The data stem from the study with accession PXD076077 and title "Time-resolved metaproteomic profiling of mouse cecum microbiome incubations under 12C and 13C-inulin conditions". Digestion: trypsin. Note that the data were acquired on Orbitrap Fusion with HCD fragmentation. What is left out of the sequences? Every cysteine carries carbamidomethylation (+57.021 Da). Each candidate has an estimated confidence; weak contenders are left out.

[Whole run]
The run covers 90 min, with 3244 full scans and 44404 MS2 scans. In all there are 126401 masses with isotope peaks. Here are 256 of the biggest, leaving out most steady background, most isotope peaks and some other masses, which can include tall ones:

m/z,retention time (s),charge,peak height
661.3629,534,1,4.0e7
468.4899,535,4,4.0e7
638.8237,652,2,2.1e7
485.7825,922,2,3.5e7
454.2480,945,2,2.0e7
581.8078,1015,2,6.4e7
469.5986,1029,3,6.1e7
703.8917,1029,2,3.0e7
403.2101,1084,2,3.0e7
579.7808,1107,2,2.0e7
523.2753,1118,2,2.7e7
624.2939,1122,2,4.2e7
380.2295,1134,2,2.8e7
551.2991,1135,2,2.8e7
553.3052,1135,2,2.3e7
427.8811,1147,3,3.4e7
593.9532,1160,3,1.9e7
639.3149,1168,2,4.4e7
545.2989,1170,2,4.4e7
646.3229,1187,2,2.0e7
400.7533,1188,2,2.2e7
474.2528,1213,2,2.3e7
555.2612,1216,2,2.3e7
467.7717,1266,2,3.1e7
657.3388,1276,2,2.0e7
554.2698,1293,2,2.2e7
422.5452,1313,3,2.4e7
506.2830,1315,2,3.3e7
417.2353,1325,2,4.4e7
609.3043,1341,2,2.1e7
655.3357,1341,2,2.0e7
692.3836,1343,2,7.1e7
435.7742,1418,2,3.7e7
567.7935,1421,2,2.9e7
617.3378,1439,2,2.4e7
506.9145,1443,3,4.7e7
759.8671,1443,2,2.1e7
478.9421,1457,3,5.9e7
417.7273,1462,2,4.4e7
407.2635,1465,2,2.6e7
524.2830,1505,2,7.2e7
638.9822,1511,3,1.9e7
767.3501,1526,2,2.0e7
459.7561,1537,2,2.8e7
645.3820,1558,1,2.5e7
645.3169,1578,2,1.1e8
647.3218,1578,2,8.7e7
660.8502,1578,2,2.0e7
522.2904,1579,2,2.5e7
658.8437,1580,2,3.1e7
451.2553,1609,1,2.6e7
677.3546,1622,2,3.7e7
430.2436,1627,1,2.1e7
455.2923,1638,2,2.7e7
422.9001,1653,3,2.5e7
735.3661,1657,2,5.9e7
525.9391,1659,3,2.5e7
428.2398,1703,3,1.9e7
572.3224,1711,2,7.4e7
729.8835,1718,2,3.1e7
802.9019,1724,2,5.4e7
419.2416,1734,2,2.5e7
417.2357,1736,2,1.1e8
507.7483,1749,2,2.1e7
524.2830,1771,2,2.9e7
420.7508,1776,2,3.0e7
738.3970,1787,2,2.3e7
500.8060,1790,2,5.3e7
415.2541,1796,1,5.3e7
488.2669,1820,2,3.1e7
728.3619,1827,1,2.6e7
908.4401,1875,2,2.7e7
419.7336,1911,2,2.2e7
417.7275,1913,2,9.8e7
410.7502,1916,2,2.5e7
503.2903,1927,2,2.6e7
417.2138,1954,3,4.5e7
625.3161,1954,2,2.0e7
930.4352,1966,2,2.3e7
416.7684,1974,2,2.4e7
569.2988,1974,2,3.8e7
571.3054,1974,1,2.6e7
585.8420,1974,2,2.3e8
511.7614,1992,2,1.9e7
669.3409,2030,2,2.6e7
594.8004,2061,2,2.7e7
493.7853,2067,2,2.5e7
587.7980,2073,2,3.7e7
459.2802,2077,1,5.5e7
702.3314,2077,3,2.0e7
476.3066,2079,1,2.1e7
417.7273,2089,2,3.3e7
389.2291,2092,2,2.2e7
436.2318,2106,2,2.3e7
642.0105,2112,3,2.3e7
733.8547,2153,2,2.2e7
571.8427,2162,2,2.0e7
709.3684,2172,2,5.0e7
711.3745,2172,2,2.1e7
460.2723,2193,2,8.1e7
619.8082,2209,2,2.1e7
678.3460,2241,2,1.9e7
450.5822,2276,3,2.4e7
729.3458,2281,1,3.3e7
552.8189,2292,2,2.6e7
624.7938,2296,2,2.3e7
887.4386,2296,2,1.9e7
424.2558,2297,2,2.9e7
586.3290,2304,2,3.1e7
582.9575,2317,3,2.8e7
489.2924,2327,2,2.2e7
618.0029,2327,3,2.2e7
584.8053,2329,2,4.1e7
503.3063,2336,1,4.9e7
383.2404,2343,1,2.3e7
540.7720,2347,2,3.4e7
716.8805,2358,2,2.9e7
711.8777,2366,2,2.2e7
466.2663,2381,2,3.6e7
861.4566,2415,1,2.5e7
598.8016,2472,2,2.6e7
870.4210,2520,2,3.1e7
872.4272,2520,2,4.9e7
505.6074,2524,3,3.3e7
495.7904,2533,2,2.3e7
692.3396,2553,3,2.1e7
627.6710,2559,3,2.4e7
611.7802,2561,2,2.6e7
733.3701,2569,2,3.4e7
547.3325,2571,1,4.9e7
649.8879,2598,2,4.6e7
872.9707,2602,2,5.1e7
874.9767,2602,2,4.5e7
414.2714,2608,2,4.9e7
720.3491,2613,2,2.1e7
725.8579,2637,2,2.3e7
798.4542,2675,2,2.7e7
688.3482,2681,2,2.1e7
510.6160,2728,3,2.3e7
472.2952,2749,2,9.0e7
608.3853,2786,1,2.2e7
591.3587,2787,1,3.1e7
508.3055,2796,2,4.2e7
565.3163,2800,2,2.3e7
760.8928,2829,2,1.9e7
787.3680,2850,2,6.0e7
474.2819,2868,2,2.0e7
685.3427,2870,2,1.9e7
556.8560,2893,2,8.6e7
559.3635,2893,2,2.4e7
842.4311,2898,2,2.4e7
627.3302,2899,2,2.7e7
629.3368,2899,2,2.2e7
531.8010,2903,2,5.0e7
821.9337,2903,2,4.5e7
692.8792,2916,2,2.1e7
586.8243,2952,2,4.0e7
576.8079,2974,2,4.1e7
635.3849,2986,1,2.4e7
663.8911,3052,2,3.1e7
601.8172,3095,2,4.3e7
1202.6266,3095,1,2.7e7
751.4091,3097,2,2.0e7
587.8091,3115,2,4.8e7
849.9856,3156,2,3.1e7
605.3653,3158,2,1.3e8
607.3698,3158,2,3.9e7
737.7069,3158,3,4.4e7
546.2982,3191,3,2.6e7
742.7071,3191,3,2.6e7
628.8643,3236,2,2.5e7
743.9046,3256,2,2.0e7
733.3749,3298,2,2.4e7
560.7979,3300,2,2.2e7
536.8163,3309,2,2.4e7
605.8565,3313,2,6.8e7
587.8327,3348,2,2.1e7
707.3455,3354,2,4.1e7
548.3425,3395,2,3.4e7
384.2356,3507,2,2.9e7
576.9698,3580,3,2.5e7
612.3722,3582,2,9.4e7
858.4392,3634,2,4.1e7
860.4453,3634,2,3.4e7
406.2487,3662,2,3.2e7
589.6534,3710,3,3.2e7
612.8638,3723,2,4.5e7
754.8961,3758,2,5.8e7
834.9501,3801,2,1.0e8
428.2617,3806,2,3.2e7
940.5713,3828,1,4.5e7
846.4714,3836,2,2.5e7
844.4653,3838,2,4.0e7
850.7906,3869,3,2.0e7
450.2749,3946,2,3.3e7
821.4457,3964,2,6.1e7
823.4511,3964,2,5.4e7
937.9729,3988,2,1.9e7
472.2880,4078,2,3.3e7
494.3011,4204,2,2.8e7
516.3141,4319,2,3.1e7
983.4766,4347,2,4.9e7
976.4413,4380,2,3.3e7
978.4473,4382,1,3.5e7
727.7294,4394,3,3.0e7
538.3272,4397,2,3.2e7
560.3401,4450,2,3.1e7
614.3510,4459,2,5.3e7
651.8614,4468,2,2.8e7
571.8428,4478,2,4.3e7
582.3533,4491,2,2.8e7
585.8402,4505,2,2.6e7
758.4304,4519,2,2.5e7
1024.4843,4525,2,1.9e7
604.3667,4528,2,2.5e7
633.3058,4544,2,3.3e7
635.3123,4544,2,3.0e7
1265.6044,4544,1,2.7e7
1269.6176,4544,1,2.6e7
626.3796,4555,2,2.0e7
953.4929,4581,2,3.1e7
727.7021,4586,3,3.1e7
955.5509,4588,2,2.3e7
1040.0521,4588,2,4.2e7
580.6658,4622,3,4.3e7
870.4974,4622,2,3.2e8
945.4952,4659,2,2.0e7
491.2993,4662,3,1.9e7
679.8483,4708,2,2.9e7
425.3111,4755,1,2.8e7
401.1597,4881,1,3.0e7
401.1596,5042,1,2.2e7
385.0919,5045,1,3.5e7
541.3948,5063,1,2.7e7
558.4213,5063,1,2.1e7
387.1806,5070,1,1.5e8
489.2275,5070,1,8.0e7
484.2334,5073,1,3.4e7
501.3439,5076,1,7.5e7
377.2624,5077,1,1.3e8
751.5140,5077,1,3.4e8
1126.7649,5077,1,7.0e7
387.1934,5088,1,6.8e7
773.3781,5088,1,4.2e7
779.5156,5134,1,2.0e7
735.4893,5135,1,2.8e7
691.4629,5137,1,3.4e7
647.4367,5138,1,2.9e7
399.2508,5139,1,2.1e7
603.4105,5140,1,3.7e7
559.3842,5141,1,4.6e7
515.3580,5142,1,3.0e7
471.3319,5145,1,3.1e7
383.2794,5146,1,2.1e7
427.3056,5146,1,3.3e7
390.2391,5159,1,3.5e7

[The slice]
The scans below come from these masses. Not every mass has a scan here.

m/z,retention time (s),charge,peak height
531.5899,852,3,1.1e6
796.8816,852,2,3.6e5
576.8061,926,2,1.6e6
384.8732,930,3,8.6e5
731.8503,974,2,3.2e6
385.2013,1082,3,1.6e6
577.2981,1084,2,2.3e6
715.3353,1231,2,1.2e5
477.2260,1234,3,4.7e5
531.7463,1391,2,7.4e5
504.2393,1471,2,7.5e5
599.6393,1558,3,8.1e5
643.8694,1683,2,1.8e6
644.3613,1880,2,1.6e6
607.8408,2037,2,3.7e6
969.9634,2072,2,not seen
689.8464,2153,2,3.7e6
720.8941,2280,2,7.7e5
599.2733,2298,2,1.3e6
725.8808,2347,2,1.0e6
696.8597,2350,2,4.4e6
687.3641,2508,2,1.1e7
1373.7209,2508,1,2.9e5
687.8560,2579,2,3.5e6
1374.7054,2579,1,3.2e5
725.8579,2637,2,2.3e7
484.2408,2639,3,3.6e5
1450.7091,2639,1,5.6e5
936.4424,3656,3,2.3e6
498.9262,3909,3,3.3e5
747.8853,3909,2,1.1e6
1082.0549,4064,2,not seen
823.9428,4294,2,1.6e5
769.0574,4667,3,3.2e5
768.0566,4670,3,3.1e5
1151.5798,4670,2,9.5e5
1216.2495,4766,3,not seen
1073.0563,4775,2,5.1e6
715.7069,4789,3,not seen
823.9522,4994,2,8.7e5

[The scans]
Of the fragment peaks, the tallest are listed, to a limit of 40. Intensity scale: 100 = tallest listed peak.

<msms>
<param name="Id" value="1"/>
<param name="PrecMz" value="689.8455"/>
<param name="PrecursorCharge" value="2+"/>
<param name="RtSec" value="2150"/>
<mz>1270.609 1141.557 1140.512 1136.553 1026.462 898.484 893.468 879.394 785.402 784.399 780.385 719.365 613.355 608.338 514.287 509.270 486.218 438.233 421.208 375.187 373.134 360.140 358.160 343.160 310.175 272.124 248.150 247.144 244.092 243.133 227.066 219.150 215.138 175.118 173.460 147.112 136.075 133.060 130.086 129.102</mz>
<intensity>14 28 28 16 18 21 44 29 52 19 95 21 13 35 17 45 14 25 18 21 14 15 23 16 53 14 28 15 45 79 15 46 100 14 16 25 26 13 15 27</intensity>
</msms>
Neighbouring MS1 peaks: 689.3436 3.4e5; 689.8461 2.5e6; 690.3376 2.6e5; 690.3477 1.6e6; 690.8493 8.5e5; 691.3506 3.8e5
First choice: IEDQLGDVAQYK (confident, 99%)
Fragment assignments:
215.14: a2
780.39: y7
243.13: b2
310.18: y2
509.27: y4
244.09: internal DQ
893.47: y8
608.34: y5
129.10: y1-18
136.08: Imm-Y
147.11: y1
438.23: y3
358.16: b3
421.21: y3-17
343.16: internal GDVA
1136.55: y10
130.09: y1-17
272.12: internal GDV
373.13: internal EDQ
486.22: b4

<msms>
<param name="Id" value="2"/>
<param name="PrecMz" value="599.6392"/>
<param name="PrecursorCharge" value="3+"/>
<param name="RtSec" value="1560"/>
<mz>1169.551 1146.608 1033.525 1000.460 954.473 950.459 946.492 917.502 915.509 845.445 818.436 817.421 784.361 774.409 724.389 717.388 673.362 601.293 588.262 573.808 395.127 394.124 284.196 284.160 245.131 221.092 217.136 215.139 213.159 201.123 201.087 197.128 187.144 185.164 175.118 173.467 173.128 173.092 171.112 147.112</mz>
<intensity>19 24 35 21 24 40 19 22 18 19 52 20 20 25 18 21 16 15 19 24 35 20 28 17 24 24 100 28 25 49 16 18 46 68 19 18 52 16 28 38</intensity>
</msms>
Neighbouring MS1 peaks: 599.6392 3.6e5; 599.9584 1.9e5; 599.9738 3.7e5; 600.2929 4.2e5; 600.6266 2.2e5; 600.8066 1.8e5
First choice: no peptide assigned

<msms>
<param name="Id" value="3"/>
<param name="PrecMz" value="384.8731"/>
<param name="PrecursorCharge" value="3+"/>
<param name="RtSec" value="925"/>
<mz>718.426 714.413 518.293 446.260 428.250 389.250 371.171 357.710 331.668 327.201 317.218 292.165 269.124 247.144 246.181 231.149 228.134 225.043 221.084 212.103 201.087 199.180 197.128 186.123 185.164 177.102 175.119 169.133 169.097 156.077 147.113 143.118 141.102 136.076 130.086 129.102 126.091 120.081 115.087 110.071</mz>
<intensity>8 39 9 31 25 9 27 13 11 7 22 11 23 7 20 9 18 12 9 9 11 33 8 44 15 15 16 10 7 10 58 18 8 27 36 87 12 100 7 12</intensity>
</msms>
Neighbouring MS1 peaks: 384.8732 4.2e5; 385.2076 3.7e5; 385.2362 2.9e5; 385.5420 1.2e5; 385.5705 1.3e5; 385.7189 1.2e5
First choice: KYPNGFEAVK (confident, 99%)
Fragment assignments:
120.08: Imm-F
129.10: y1-18
147.11: y1
130.09: y1-17
446.26: y4
136.08: Imm-Y
428.25: y4-18
269.12: internal PNG
317.22: y3
246.18: y2
292.17: b2

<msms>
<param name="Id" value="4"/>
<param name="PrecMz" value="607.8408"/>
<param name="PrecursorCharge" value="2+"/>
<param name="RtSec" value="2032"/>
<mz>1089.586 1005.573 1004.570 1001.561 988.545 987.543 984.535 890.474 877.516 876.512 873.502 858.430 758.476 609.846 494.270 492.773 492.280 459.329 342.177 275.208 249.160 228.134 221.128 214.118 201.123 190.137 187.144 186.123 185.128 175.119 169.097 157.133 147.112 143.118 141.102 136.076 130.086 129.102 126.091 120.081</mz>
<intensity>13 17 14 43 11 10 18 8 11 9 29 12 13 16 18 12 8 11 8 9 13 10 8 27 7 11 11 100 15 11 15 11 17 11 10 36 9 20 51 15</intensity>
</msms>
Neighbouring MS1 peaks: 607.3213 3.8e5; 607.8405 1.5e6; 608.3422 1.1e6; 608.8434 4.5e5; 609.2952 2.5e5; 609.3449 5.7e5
First choice: NVQDALDALKK (confident, 99%)
Fragment assignments:
186.12: a2
1001.56: y9
873.50: y8
214.12: b2
129.10: y1-18
984.54: y9-17
147.11: y1
185.13: internal AL
758.48: y7
492.77: y9-17^2
459.33: y4
157.13: internal AL-28
228.13: internal VQ
130.09: y1-17
275.21: y2
492.28: y9-18^2
342.18: b3

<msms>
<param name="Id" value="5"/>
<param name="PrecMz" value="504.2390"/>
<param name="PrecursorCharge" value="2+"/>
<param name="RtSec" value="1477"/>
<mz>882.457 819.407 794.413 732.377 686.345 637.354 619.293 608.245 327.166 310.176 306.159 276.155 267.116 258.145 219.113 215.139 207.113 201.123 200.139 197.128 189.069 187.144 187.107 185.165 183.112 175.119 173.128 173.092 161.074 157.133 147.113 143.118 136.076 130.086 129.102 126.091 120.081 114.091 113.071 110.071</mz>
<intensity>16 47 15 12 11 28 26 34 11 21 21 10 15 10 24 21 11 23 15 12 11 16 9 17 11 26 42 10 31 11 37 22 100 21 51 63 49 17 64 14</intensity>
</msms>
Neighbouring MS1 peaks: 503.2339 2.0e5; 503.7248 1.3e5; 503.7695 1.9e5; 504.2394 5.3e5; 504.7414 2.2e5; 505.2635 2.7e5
First choice: GMSIEDVEK (confident, 99%)
Fragment assignments:
129.10: y1-18
819.41: y7
147.11: y1
161.07: a2
619.29: y5
130.09: y1-17
732.38: y6
189.07: b2
276.16: y2
258.15: y2-18

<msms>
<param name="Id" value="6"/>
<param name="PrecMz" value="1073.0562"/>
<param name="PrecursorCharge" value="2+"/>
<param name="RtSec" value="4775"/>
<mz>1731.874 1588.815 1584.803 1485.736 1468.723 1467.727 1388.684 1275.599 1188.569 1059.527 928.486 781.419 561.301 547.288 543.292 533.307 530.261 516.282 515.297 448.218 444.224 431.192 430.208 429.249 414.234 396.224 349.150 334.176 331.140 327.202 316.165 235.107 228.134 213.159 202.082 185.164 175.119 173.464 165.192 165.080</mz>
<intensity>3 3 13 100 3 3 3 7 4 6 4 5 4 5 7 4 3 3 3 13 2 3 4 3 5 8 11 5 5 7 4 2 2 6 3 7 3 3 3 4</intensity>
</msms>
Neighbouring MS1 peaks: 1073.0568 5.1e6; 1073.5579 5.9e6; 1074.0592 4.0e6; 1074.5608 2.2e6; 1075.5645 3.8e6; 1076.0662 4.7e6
First choice: VINSFVPLSEMFGYATTLR (confident, 99%)
Fragment assignments:
1485.74: y13
448.22: internal NSFV
349.15: internal NSF
396.22: b4-18
1275.60: y11
185.16: a2
543.29: b5-18
327.20: b3
1059.53: y9
213.16: b2
334.18: internal SFV
781.42: y7
414.23: b4
331.14: internal NSF-18
561.30: b5
533.31: a5
316.17: internal SFV-18
928.49: y8
1188.57: y10
202.08: internal NS
1468.72: y13-17
1731.87: y15
1388.68: y12
175.12: y1
530.26: y9^2
1467.73: y13-18
235.11: internal SF
228.13: internal IN

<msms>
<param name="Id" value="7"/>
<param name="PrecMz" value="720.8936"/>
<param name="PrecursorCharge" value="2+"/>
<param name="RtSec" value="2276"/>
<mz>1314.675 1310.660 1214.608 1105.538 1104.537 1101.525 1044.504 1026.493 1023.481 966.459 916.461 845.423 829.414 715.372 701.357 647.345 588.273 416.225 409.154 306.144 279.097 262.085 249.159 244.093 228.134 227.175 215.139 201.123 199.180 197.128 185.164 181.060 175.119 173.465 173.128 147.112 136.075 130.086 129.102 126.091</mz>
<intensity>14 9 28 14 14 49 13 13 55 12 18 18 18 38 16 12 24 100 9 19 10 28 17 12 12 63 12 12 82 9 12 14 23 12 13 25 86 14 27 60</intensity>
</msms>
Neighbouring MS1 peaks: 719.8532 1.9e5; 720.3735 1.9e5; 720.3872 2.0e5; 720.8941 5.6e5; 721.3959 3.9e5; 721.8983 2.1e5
First choice: ILIGGGTGAIGDPSGR (confident, 98%)
Fragment assignments:
416.23: y4
199.18: a2
227.18: b2
1101.53: y13
1214.61: y14
588.27: y6
175.12: y1
829.41: y9
701.36: y7
1026.49: y12-18
1044.50: y12
228.13: internal IGG
1310.66: y15-17

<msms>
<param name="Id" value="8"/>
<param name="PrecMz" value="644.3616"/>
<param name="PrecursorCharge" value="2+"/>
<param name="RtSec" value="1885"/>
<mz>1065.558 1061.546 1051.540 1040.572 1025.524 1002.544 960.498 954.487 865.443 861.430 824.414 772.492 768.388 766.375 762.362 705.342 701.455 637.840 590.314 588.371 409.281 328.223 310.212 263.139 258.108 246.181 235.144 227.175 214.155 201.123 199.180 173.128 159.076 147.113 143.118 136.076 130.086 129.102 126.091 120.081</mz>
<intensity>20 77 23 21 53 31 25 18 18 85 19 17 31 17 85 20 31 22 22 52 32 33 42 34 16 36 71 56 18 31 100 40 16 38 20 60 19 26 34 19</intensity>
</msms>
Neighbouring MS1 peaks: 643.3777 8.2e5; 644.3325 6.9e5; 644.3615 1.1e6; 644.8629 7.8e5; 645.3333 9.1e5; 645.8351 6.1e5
First choice: IITVVGN[Deamidated]GAESVK (confident, 98%)
Fragment assignments:
199.18: a2
762.36: y8
861.43: y9
1061.55: y11
227.18: b2
310.21: b3-18
173.13: internal TV-28
147.11: y1
246.18: y2
328.22: b3
409.28: b4-18
201.12: internal TV
129.10: y1-18
960.50: y10
590.31: y6
705.34: y7
130.09: y1-17
258.11: internal GAE

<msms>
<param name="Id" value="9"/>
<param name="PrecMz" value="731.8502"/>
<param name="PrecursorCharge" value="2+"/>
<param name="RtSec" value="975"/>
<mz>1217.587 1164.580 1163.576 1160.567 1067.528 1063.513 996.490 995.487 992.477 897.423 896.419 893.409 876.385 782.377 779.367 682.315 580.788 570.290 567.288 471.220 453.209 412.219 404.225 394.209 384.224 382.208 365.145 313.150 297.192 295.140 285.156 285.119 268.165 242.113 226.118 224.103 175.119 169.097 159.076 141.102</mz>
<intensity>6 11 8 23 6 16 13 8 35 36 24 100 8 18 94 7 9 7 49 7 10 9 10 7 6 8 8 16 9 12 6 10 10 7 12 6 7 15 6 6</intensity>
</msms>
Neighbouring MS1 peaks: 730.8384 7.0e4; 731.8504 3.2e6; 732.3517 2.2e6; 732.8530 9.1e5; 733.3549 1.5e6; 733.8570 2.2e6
First choice: ASSGPAVNPDYGATR (confident, 99%)
Fragment assignments:
893.41: y8
779.37: y7
567.29: y5
992.48: y9
1160.57: y11
313.15: internal SGPA
1063.51: y10
169.10: internal PA
226.12: internal GPA
285.12: b4-18
453.21: b6-18
268.17: internal PAV
404.23: y4
580.79: y11^2
876.39: y8-17
382.21: internal PAVN
570.29: b7
471.22: b6
242.11: internal SGP
175.12: y1
682.32: y6
285.16: internal AVN
224.10: internal SGP-18
159.08: b2
1217.59: y12
141.10: internal PA-28

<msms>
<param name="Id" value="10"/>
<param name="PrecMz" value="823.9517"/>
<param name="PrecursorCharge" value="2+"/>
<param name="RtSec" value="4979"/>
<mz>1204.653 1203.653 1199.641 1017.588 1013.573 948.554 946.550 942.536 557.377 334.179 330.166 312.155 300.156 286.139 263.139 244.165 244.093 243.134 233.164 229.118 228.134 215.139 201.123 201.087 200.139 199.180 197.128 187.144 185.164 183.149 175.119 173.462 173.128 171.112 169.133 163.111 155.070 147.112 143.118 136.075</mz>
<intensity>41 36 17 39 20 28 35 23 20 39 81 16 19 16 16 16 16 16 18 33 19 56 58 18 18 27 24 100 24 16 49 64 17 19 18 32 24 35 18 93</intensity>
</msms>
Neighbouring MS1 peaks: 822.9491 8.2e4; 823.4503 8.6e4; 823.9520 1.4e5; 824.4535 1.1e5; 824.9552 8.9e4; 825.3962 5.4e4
First choice: LLDSAMAGDNVGVLLR as its M+3 isotope (leaning, 65%) / another sequence or form (doubtful, 35%)
Fragment assignments:
175.12: y1
199.18: a2
942.54: y9
557.38: y5
1013.57: y10

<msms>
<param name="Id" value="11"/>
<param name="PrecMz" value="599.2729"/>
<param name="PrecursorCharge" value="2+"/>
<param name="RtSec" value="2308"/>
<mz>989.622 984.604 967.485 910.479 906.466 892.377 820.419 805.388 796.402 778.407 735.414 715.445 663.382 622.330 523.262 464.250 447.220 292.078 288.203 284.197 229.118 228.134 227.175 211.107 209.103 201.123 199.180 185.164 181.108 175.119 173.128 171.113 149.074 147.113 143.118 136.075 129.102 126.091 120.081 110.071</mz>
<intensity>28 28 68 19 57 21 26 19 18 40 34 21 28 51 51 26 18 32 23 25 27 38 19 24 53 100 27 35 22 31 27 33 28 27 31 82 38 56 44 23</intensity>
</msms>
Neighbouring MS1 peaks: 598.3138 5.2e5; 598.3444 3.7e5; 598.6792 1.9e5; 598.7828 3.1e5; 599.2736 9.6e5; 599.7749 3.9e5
First choice: MCQDFVELR (confident, 99%)
Fragment assignments:
906.47: y7
120.08: Imm-F
778.41: y6
292.08: b2
175.12: y1
663.38: y5
288.20: y2

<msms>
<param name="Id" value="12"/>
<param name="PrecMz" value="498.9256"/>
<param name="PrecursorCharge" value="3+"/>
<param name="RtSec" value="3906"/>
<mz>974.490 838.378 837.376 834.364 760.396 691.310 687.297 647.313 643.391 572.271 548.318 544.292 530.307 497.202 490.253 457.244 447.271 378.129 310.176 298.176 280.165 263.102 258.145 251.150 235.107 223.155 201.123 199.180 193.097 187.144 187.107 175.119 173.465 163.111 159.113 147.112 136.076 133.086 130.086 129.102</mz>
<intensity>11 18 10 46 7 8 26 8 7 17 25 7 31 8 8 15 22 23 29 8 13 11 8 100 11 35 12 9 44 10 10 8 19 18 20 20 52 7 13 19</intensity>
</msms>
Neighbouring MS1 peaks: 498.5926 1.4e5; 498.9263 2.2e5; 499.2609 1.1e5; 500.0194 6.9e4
First choice: HLPVTIFDDFYK (confident, 99%)
Fragment assignments:
251.15: b2
136.08: Imm-Y
834.36: y6
223.16: a2
530.31: b5-18
310.18: y2
687.30: y5
548.32: b5
378.13: internal FDD
447.27: b4
147.11: y1
129.10: y1-18
572.27: y4
457.24: y3
280.17: internal PVT-18
130.09: y1-17
201.12: internal VT
235.11: internal FD-28
263.10: internal FD
298.18: internal PVT
643.39: b6-18

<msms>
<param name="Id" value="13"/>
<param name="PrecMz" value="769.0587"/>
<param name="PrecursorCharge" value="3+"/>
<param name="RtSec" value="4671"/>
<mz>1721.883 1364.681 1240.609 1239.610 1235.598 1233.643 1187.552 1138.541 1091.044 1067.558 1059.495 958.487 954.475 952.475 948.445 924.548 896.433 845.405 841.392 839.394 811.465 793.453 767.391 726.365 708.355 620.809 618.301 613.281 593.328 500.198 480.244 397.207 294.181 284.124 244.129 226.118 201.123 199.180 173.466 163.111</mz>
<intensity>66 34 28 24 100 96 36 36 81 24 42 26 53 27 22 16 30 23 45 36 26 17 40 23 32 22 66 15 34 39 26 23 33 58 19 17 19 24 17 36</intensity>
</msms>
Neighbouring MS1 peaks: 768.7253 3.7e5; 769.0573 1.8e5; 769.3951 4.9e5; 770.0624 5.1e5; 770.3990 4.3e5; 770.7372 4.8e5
First choice: ILDPGETDILPGELMDIGEFK as its M+3 isotope (confident, 99%)
Fragment assignments:
1235.60: y11
618.30: y11^2
284.12: internal PGE
954.48: b9
841.39: b8
500.20: internal PGETD
839.39: y7
1138.54: y10
593.33: y5
294.18: y2
708.36: y6
952.48: y8
480.24: y4
1067.56: b10
199.18: a2
397.21: internal LPGE
726.37: b7
613.28: internal PGETDI

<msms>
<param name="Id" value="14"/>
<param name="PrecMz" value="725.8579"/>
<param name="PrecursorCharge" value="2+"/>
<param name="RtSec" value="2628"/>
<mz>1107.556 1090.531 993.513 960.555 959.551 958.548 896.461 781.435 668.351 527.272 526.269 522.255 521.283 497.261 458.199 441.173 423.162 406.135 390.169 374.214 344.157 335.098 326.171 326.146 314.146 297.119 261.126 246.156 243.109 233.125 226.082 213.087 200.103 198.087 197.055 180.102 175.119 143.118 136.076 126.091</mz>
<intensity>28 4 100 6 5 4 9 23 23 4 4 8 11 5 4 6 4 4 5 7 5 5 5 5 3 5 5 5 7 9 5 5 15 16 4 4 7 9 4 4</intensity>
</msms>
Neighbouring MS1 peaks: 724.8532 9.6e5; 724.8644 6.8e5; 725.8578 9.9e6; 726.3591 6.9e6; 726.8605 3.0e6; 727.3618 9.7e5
First choice: GSAQNPDIFFQAR (confident, 99%)
Fragment assignments:
993.51: y8
1107.56: y9
781.44: y6
668.35: y5
198.09: b3-18
200.10: internal AQ
521.28: y4
896.46: y7
243.11: internal QN
175.12: y1
374.21: y3
441.17: b5-17
246.16: y2
213.09: internal PD
344.16: b4
326.15: b4-18
326.17: internal PDI
497.26: y8^2
458.20: b5
1090.53: y9-17
314.15: internal AQN

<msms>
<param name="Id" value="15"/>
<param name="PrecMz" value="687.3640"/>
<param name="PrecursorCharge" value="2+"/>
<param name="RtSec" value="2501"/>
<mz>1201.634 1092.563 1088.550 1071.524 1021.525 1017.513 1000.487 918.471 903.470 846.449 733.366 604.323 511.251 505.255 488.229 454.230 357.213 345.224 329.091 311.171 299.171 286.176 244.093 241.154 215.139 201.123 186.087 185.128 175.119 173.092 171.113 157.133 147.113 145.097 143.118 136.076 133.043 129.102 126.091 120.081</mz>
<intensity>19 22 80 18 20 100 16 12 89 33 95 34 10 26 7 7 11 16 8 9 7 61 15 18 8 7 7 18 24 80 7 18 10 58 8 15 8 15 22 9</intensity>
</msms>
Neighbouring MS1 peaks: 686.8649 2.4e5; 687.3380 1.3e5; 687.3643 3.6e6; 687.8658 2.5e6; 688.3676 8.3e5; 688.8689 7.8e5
First choice: TALANGIEVCGIR (confident, 99%)
Fragment assignments:
1017.51: y9
733.37: y6
903.47: y8
173.09: b2
1088.55: y10
286.18: b3
145.10: a2
604.32: y5
846.45: y7
505.26: y4
175.12: y1
1201.63: y11
1071.52: y10-17
157.13: internal AL-28
185.13: internal AL
1000.49: y9-17
345.22: y3
357.21: b4
511.25: b6-17
143.12: internal GI-28
133.04: Imm-C(cam)
454.23: b5-17
488.23: y4-17
299.17: internal LAN
171.11: internal GI
186.09: internal AN

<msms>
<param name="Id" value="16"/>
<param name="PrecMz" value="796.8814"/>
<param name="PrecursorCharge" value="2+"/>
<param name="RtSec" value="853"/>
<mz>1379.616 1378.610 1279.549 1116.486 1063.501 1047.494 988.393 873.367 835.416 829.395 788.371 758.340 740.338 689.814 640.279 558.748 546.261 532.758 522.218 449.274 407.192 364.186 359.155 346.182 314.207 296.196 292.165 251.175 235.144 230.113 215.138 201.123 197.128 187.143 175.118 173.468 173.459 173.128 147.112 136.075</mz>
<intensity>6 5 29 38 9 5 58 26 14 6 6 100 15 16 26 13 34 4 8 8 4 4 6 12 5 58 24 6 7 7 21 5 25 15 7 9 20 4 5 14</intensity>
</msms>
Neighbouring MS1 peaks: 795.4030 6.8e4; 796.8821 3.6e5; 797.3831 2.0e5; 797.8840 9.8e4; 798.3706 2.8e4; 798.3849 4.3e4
First choice: ITVYKDDPDAENGR (confident, 99%)
Fragment assignments:
758.34: y7
296.20: b3-18
988.39: y9
1116.49: y10
546.26: y5
1279.55: y11
640.28: y11^2
873.37: y8
197.13: b2-18
292.17: internal YK
215.14: b2
689.81: y12^2
187.14: a2
740.34: y13^2
835.42: b7
136.08: Imm-Y
558.75: y10^2
346.18: y3
522.22: internal YKDD
175.12: y1
359.16: internal KDD
788.37: p-17^2
1379.62: y12 iso1
314.21: b3
201.12: internal TV
1378.61: y12
1047.49: b9
407.19: internal YKD
173.13: internal TV-28
364.19: internal TVY

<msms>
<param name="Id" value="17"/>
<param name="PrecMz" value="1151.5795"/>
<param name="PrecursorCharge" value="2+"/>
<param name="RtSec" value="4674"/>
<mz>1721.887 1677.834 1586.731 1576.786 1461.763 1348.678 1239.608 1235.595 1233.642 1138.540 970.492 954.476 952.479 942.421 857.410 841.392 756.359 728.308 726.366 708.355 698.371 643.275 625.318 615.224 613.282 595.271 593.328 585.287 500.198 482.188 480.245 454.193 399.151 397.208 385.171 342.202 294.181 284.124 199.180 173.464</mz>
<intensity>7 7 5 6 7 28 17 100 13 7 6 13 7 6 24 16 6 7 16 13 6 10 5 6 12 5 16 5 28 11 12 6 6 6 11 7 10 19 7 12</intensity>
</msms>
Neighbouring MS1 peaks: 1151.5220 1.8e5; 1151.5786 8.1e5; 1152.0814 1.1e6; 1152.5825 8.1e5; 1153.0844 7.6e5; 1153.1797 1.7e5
First choice: ILDPGETDILPGELMDIGEFK (confident, 99%)
Fragment assignments:
1235.60: y11
1348.68: y12
500.20: internal PGETD
284.12: internal PGE
841.39: b8
726.37: b7
593.33: y5
708.36: y6
954.48: b9
480.25: y4
613.28: internal PGETDI
385.17: internal PGET
643.28: internal PGELMD
294.18: y2
952.48: y8
1461.76: y13
1677.83: y15
342.20: b3
1138.54: y10
199.18: a2
399.15: internal DPGE
698.37: a7
1576.79: y14
397.21: internal LPGE
625.32: b6

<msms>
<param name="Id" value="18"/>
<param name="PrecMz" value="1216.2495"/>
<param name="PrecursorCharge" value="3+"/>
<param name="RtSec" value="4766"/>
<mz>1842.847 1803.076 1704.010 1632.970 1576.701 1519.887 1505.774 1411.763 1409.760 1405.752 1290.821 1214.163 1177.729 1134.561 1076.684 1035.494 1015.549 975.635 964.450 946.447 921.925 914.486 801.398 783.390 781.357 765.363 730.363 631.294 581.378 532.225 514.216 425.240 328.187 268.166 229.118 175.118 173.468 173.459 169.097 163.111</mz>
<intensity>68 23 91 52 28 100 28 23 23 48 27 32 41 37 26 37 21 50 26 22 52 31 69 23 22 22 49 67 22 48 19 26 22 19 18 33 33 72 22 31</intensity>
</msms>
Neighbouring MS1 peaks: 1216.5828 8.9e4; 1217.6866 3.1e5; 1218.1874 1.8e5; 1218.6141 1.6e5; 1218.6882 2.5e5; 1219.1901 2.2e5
First choice: YGVACGTIAAAVQEELGIPAVTGMYVENPGADM[Oxidation]FK as its M+1 isotope (doubtful, 30%) / YGVACGTIAAAVQEELGIPAVTGM[Oxidation]YVENPGADMFK as its M+1 isotope (doubtful, 30%) / another sequence or form (tentative, 40%)
Too few site-determining ions to place the modification firmly.
Fragment assignments (first sequence):
1842.85: y17
921.93: y17^2
1035.49: b11
1134.56: b12
964.45: b10
946.45: b10-18
781.36: y7

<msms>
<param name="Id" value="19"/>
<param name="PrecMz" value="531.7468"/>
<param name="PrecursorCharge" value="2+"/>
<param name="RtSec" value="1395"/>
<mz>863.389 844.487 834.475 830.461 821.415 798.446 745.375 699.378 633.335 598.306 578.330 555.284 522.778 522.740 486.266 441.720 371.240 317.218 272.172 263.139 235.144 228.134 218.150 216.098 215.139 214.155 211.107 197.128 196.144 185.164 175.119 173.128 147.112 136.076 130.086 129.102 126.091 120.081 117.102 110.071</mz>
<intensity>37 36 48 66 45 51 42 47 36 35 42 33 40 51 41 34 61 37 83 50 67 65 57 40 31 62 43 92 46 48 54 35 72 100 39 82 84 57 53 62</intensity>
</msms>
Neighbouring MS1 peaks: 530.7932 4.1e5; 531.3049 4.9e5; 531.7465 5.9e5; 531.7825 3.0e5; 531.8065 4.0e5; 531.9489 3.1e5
First choice: QADDFDVPR (confident, 99%)
Fragment assignments:
272.17: y2
371.24: y3
120.08: Imm-F
175.12: y1
522.74: p-18^2
486.27: y4
863.39: y7
633.34: y5

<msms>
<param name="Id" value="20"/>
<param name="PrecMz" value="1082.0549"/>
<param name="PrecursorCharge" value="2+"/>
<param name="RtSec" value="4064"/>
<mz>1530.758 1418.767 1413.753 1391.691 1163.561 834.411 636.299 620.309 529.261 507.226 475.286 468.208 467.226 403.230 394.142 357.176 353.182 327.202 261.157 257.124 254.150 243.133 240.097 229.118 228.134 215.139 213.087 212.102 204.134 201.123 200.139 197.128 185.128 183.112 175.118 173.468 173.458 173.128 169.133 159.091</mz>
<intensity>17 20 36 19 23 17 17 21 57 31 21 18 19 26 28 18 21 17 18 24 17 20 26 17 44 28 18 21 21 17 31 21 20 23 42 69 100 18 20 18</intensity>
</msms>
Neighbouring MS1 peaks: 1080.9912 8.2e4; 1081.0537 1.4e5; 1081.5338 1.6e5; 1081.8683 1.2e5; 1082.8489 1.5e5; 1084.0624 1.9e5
First choice: QVVSENIADLSGLSCAIAANK as its M+3 isotope (tentative, 55%) / another sequence or form (tentative, 45%)
Fragment assignments:
228.13: b2
200.14: a2
403.23: y4
261.16: y2
834.41: y8
327.20: b3

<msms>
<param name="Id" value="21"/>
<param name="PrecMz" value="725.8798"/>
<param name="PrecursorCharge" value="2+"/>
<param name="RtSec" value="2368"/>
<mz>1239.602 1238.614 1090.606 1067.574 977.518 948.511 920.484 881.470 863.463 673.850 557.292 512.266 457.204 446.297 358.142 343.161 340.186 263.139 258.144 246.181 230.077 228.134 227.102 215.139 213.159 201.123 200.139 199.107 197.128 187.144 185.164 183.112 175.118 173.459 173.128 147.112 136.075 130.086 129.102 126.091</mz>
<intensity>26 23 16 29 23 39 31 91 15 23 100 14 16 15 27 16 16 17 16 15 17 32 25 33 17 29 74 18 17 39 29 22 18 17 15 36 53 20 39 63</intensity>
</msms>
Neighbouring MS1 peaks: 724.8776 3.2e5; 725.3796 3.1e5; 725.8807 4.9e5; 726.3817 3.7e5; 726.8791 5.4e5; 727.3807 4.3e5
First choice: NIDNIPLNPPSEK (confident, 99%)
Fragment assignments:
557.29: y5
881.47: y8
200.14: a2
129.10: y1-18
147.11: y1
228.13: b2
130.09: y1-17
343.16: b3
457.20: b4
258.14: y2-18
863.46: y8-18

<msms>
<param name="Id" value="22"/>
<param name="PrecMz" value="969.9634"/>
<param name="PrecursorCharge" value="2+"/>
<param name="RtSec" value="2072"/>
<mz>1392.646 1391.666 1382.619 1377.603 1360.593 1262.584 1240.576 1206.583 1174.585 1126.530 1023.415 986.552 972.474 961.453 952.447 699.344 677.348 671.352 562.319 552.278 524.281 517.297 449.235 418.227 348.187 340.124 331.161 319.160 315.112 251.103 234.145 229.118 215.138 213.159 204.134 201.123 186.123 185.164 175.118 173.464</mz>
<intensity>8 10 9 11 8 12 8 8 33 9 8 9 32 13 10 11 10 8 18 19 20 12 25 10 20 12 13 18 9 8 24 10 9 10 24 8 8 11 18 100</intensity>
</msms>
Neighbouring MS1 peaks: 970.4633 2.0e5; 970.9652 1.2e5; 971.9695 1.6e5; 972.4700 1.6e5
First choice: VLSDHFNGTQYDLTNSK (confident, 99%)
Fragment assignments:
449.24: y4
234.15: y2
524.28: a5
348.19: y3
552.28: b5
562.32: y5
331.16: y3-17
961.45: p-17^2
340.12: internal SDH
1262.58: b11
699.34: b6
185.16: a2
1377.60: b12
213.16: b2
677.35: y6
1126.53: y10
1240.58: y11
671.35: a6

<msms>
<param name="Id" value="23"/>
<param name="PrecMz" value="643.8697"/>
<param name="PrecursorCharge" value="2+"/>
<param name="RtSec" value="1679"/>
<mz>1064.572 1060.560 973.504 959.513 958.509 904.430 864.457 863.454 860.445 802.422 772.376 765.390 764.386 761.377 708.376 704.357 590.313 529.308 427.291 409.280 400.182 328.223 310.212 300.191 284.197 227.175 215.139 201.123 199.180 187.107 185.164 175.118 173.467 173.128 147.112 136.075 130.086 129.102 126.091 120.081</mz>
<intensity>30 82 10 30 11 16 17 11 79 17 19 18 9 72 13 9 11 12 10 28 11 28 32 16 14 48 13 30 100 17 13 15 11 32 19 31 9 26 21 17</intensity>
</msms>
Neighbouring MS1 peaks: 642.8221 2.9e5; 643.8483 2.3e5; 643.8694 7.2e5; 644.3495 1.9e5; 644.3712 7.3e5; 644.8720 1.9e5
Relative to scan 8, this peptide measures about 0.98 Da lighter. Recurring here: scan 8's b2, b3, y1 and y6. Moved by the same mass: scan 8's y7 to 704.36, y8 to 761.38, y9 to 860.45, y10 to 959.51, y11 to 1060.56.
First choice: IITVVGNGAESVK (confident, 99%)
Fragment assignments:
199.18: a2
1060.56: y11
860.45: y9
761.38: y8
227.18: b2
173.13: internal TV-28
310.21: b3-18
201.12: internal TV
959.51: y10
328.22: b3
409.28: b4-18
129.10: y1-18
147.11: y1
187.11: internal SV
300.19: internal TVV
215.14: internal IT
590.31: y6
427.29: b4
704.36: y7
130.09: y1-17

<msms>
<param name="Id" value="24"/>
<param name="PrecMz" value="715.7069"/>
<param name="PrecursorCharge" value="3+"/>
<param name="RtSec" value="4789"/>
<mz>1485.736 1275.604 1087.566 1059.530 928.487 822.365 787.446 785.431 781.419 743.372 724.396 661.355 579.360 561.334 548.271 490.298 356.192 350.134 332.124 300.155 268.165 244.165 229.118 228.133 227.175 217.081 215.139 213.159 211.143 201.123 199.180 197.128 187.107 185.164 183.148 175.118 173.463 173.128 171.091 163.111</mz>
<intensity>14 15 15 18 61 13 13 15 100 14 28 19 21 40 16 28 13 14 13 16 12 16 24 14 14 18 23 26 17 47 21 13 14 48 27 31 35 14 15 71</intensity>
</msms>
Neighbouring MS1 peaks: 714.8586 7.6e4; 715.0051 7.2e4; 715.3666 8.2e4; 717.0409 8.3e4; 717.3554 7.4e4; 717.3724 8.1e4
Same neutral mass as scan 6, at another charge and at about the same time. The peaks in common include that scan's b2, y1, y7, y8, y9, y11 and y13.
First choice: VINSFVPLSEMFGYATTLR (confident, 99%)
Fragment assignments:
781.42: y7
928.49: y8
185.16: a2
201.12: internal LS
561.33: y5
175.12: y1
724.40: y6
490.30: y4
183.15: internal PL-28
213.16: b2
215.14: internal TL
1059.53: y9
217.08: internal SE
211.14: internal PL
1275.60: y11
228.13: internal IN
1485.74: y13
743.37: y13^2
173.13: internal LS-28
197.13: internal VP

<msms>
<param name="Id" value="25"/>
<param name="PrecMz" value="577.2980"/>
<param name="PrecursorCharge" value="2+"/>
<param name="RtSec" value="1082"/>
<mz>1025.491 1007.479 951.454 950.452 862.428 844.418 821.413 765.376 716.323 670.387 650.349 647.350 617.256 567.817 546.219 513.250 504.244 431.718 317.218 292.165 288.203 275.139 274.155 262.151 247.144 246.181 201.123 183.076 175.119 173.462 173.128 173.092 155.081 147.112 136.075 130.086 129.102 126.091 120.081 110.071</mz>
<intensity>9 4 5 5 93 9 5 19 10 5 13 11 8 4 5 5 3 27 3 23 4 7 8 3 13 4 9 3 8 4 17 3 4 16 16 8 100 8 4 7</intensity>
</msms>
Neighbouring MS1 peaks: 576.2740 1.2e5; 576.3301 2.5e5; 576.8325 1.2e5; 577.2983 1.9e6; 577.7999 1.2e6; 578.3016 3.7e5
Compared with scan 3, this peptide measures about 0.98 Da heavier. Recurring here: that scan's b2, y1, y2 and y3.
First choice: KYPN[Deamidated]GFEAVK (confident, 99%)
Fragment assignments:
129.10: y1-18
862.43: y8
431.72: y8^2
292.17: b2
765.38: y7
136.08: Imm-Y
147.11: y1
650.35: y6
1025.49: y9
844.42: y8-18
274.16: b2-18
617.26: internal PN[Deamidated]GFEA
130.09: y1-17
275.14: b2-17
546.22: internal PN[Deamidated]GFE
513.25: y9^2
120.08: Imm-F
246.18: y2
1007.48: b9
317.22: y3
504.24: b4

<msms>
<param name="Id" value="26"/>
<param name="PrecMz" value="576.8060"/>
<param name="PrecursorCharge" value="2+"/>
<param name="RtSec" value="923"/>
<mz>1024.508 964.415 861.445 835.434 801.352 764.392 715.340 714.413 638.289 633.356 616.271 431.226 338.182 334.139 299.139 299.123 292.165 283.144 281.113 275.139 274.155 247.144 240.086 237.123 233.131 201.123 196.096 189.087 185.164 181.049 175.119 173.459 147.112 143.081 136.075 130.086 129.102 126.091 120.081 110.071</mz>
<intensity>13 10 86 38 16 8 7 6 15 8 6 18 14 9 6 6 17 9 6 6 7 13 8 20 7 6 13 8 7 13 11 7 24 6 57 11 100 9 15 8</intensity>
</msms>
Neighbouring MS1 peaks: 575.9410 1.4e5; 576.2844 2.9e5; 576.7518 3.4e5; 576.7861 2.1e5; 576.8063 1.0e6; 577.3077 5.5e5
Relative to scan 25, this peptide measures about 0.98 Da lighter. Shared peaks include scan 25's b2 and y1. Shifted by that mass, divided by the ion's charge: scan 25's y7 to 764.39, y8 to 861.45, y8^2 to 431.23, y9 to 1024.51.
First choice: KYPNGFEAVK (fairly confident, 90%)
Fragment assignments:
129.10: y1-18
861.45: y8
136.08: Imm-Y
147.11: y1
431.23: y8^2
292.17: b2
120.08: Imm-F
1024.51: y9
130.09: y1-17
334.14: internal GFE
764.39: y7
274.16: b2-18
616.27: internal PNGFEA
275.14: b2-17

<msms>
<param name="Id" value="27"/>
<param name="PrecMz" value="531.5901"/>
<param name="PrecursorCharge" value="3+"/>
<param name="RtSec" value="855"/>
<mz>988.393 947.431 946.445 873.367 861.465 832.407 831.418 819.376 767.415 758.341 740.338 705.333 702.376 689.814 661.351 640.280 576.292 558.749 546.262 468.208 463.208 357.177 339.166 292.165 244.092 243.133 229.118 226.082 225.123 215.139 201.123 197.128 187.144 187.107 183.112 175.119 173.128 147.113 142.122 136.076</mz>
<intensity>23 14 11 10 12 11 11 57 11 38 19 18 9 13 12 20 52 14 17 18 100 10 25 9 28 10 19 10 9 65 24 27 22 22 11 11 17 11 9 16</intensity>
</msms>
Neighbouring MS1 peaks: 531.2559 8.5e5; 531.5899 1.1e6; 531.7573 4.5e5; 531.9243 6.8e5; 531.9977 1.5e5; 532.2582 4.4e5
The same neutral mass as scan 16, at another charge and at about the same time. The peaks in common include scan 16's y5, y7, y8, y9, y10^2, y11^2, y12^2 and y13^2.
First choice: ITVYKDDPDAENGR (confident, 99%)
Fragment assignments:
215.14: b2
758.34: y7
197.13: b2-18
988.39: y9
187.14: a2
640.28: y11^2
740.34: y13^2
546.26: y5
136.08: Imm-Y
558.75: y10^2
689.81: y12^2
175.12: y1
873.37: y8
702.38: b6-18

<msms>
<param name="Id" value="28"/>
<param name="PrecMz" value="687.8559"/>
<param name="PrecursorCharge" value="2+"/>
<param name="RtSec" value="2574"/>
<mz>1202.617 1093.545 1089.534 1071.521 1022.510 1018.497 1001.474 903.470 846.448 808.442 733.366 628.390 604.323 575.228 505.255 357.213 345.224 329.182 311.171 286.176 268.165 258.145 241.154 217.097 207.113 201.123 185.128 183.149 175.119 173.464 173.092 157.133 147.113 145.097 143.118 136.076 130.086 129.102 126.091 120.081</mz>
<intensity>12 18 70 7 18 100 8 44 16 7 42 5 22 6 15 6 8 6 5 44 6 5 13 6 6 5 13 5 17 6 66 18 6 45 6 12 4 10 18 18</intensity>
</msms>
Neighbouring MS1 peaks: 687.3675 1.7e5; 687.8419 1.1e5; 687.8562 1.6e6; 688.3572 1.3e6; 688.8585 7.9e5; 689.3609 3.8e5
Compared with scan 15, the neutral mass is about 0.98 Da heavier. Recurring here: scan 15's b4, y1, y3, y4, y5, y6, y7 and y8. Moved by the same mass: that scan's y9 to 1018.50, y10 to 1089.53, y11 to 1202.62.
First choice: TALAN[Deamidated]GIEVCGIR (confident, 99%)
Fragment assignments:
1018.50: y9
1089.53: y10
173.09: b2
145.10: a2
286.18: b3
903.47: y8
733.37: y6
604.32: y5
157.13: internal AL-28
175.12: y1
846.45: y7
505.26: y4
185.13: internal AL
1202.62: y11
1001.47: y9-17
345.22: y3
1071.52: y10-18
357.21: b4
268.17: b3-18

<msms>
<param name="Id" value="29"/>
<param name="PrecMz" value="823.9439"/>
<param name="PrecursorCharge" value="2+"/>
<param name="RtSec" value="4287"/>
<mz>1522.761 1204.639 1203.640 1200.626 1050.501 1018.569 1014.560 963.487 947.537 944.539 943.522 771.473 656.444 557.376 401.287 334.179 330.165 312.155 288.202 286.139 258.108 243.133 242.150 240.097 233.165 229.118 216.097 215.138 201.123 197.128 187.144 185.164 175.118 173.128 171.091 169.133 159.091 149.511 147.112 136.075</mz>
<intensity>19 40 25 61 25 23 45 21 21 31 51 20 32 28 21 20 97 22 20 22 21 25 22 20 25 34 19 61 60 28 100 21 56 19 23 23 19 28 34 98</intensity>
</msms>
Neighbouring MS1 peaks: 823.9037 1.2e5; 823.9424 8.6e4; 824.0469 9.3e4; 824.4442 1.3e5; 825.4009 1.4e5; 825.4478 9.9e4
First choice: LLDSAMAGDN[Deamidated]VGVLLR as its M+2 isotope (tentative, 55%) / another sequence or form (tentative, 45%)
Fragment assignments:
175.12: y1
943.52: y9
1014.56: y10
656.44: y6
557.38: y5
401.29: y3
771.47: y7
288.20: y2

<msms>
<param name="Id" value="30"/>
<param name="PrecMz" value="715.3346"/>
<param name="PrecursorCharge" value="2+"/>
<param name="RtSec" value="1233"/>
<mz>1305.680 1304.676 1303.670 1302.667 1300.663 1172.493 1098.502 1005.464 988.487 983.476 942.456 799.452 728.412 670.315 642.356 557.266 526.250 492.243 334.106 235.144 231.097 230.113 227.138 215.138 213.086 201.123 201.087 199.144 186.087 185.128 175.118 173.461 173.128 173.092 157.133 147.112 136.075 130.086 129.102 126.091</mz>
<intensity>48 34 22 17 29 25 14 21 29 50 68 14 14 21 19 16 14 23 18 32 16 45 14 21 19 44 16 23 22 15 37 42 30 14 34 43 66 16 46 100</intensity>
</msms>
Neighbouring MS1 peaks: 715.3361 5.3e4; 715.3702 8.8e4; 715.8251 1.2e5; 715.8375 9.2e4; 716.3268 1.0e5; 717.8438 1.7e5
First choice: ISMDPSIEGTHDK (fairly confident, 90%)
Fragment assignments:
983.48: y9
129.10: y1-18
201.12: b2
147.11: y1
173.13: a2
492.24: y9^2
130.09: y1-17
557.27: y5
1098.50: y10

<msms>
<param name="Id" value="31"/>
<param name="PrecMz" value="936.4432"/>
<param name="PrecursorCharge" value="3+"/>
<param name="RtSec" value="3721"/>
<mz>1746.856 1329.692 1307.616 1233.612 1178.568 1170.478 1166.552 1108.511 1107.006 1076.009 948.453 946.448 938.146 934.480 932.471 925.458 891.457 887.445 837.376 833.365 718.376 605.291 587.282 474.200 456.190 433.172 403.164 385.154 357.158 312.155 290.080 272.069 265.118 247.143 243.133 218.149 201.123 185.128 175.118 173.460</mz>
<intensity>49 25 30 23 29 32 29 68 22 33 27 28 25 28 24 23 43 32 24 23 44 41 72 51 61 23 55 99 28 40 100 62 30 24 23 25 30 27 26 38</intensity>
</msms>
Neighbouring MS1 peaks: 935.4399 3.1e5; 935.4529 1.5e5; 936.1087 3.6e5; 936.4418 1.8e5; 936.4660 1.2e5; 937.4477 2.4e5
First choice: unassigned

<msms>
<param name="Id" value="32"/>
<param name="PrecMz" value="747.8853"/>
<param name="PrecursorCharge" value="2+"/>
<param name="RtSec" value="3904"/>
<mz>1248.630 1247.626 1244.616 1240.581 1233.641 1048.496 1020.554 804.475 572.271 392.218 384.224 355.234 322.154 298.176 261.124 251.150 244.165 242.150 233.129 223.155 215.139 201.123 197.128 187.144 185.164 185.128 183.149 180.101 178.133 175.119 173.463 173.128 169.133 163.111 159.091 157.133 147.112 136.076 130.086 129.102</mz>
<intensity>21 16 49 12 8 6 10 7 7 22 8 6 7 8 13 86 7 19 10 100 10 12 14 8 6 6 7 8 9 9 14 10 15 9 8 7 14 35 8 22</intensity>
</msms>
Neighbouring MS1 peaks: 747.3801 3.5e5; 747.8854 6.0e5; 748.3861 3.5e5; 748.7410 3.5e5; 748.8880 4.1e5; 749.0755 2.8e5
Same neutral mass as scan 12, in a different charge state and at about the same time. Shared peaks include scan 12's b2, y1 and y4.
First choice: HLPVTIFDDFYK (fairly confident, 90%)
Fragment assignments:
223.16: a2
251.15: b2
1244.62: y10
136.08: Imm-Y
129.10: y1-18
169.13: internal PV-28
147.11: y1
197.13: internal PV
201.12: internal VT
173.13: internal VT-28
215.14: internal TI
298.18: internal PVT
130.09: y1-17
187.14: internal TI-28
572.27: y4
1048.50: y8

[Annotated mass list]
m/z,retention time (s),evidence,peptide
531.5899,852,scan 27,ITVYKDDPDAENGR
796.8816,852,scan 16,ITVYKDDPDAENGR
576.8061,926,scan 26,KYPNGFEAVK
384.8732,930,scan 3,KYPNGFEAVK
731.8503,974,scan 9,ASSGPAVNPDYGATR
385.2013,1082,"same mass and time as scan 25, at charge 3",KYPN[Deamidated]GFEAVK
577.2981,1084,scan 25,KYPN[Deamidated]GFEAVK
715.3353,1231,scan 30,ISMDPSIEGTHDK
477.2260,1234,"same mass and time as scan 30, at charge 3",ISMDPSIEGTHDK
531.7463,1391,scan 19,QADDFDVPR
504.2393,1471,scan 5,GMSIEDVEK
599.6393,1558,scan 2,no label
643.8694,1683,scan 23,IITVVGNGAESVK
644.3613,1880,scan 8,IITVVGN[Deamidated]GAESVK
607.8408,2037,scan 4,NVQDALDALKK
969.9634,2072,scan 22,VLSDHFNGTQYDLTNSK
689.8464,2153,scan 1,IEDQLGDVAQYK
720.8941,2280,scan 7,ILIGGGTGAIGDPSGR
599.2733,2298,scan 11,MCQDFVELR
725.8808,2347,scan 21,NIDNIPLNPPSEK
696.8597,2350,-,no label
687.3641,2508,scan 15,TALANGIEVCGIR
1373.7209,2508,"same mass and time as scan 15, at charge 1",TALANGIEVCGIR
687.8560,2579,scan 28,TALAN[Deamidated]GIEVCGIR
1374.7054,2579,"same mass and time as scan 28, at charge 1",TALAN[Deamidated]GIEVCGIR
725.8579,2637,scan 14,GSAQNPDIFFQAR
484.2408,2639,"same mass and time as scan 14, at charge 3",GSAQNPDIFFQAR
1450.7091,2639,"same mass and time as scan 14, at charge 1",GSAQNPDIFFQAR
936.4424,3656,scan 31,no label
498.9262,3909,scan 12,HLPVTIFDDFYK
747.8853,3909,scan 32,HLPVTIFDDFYK
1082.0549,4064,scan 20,QVVSENIADLSGLSCAIAANK as its M+3 isotope (uncertain)
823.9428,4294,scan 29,LLDSAMAGDN[Deamidated]VGVLLR as its M+2 isotope (uncertain)
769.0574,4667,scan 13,ILDPGETDILPGELMDIGEFK as its M+3 isotope
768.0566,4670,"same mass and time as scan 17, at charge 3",ILDPGETDILPGELMDIGEFK
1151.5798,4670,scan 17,ILDPGETDILPGELMDIGEFK
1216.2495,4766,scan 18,YGVACGTIAAAVQEELGIPAVTGMYVENPGADM[Oxidation]FK as its M+1 isotope (only a guess)
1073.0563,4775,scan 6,VINSFVPLSEMFGYATTLR
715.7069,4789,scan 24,VINSFVPLSEMFGYATTLR
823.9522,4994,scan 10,LLDSAMAGDNVGVLLR as its M+3 isotope (uncertain)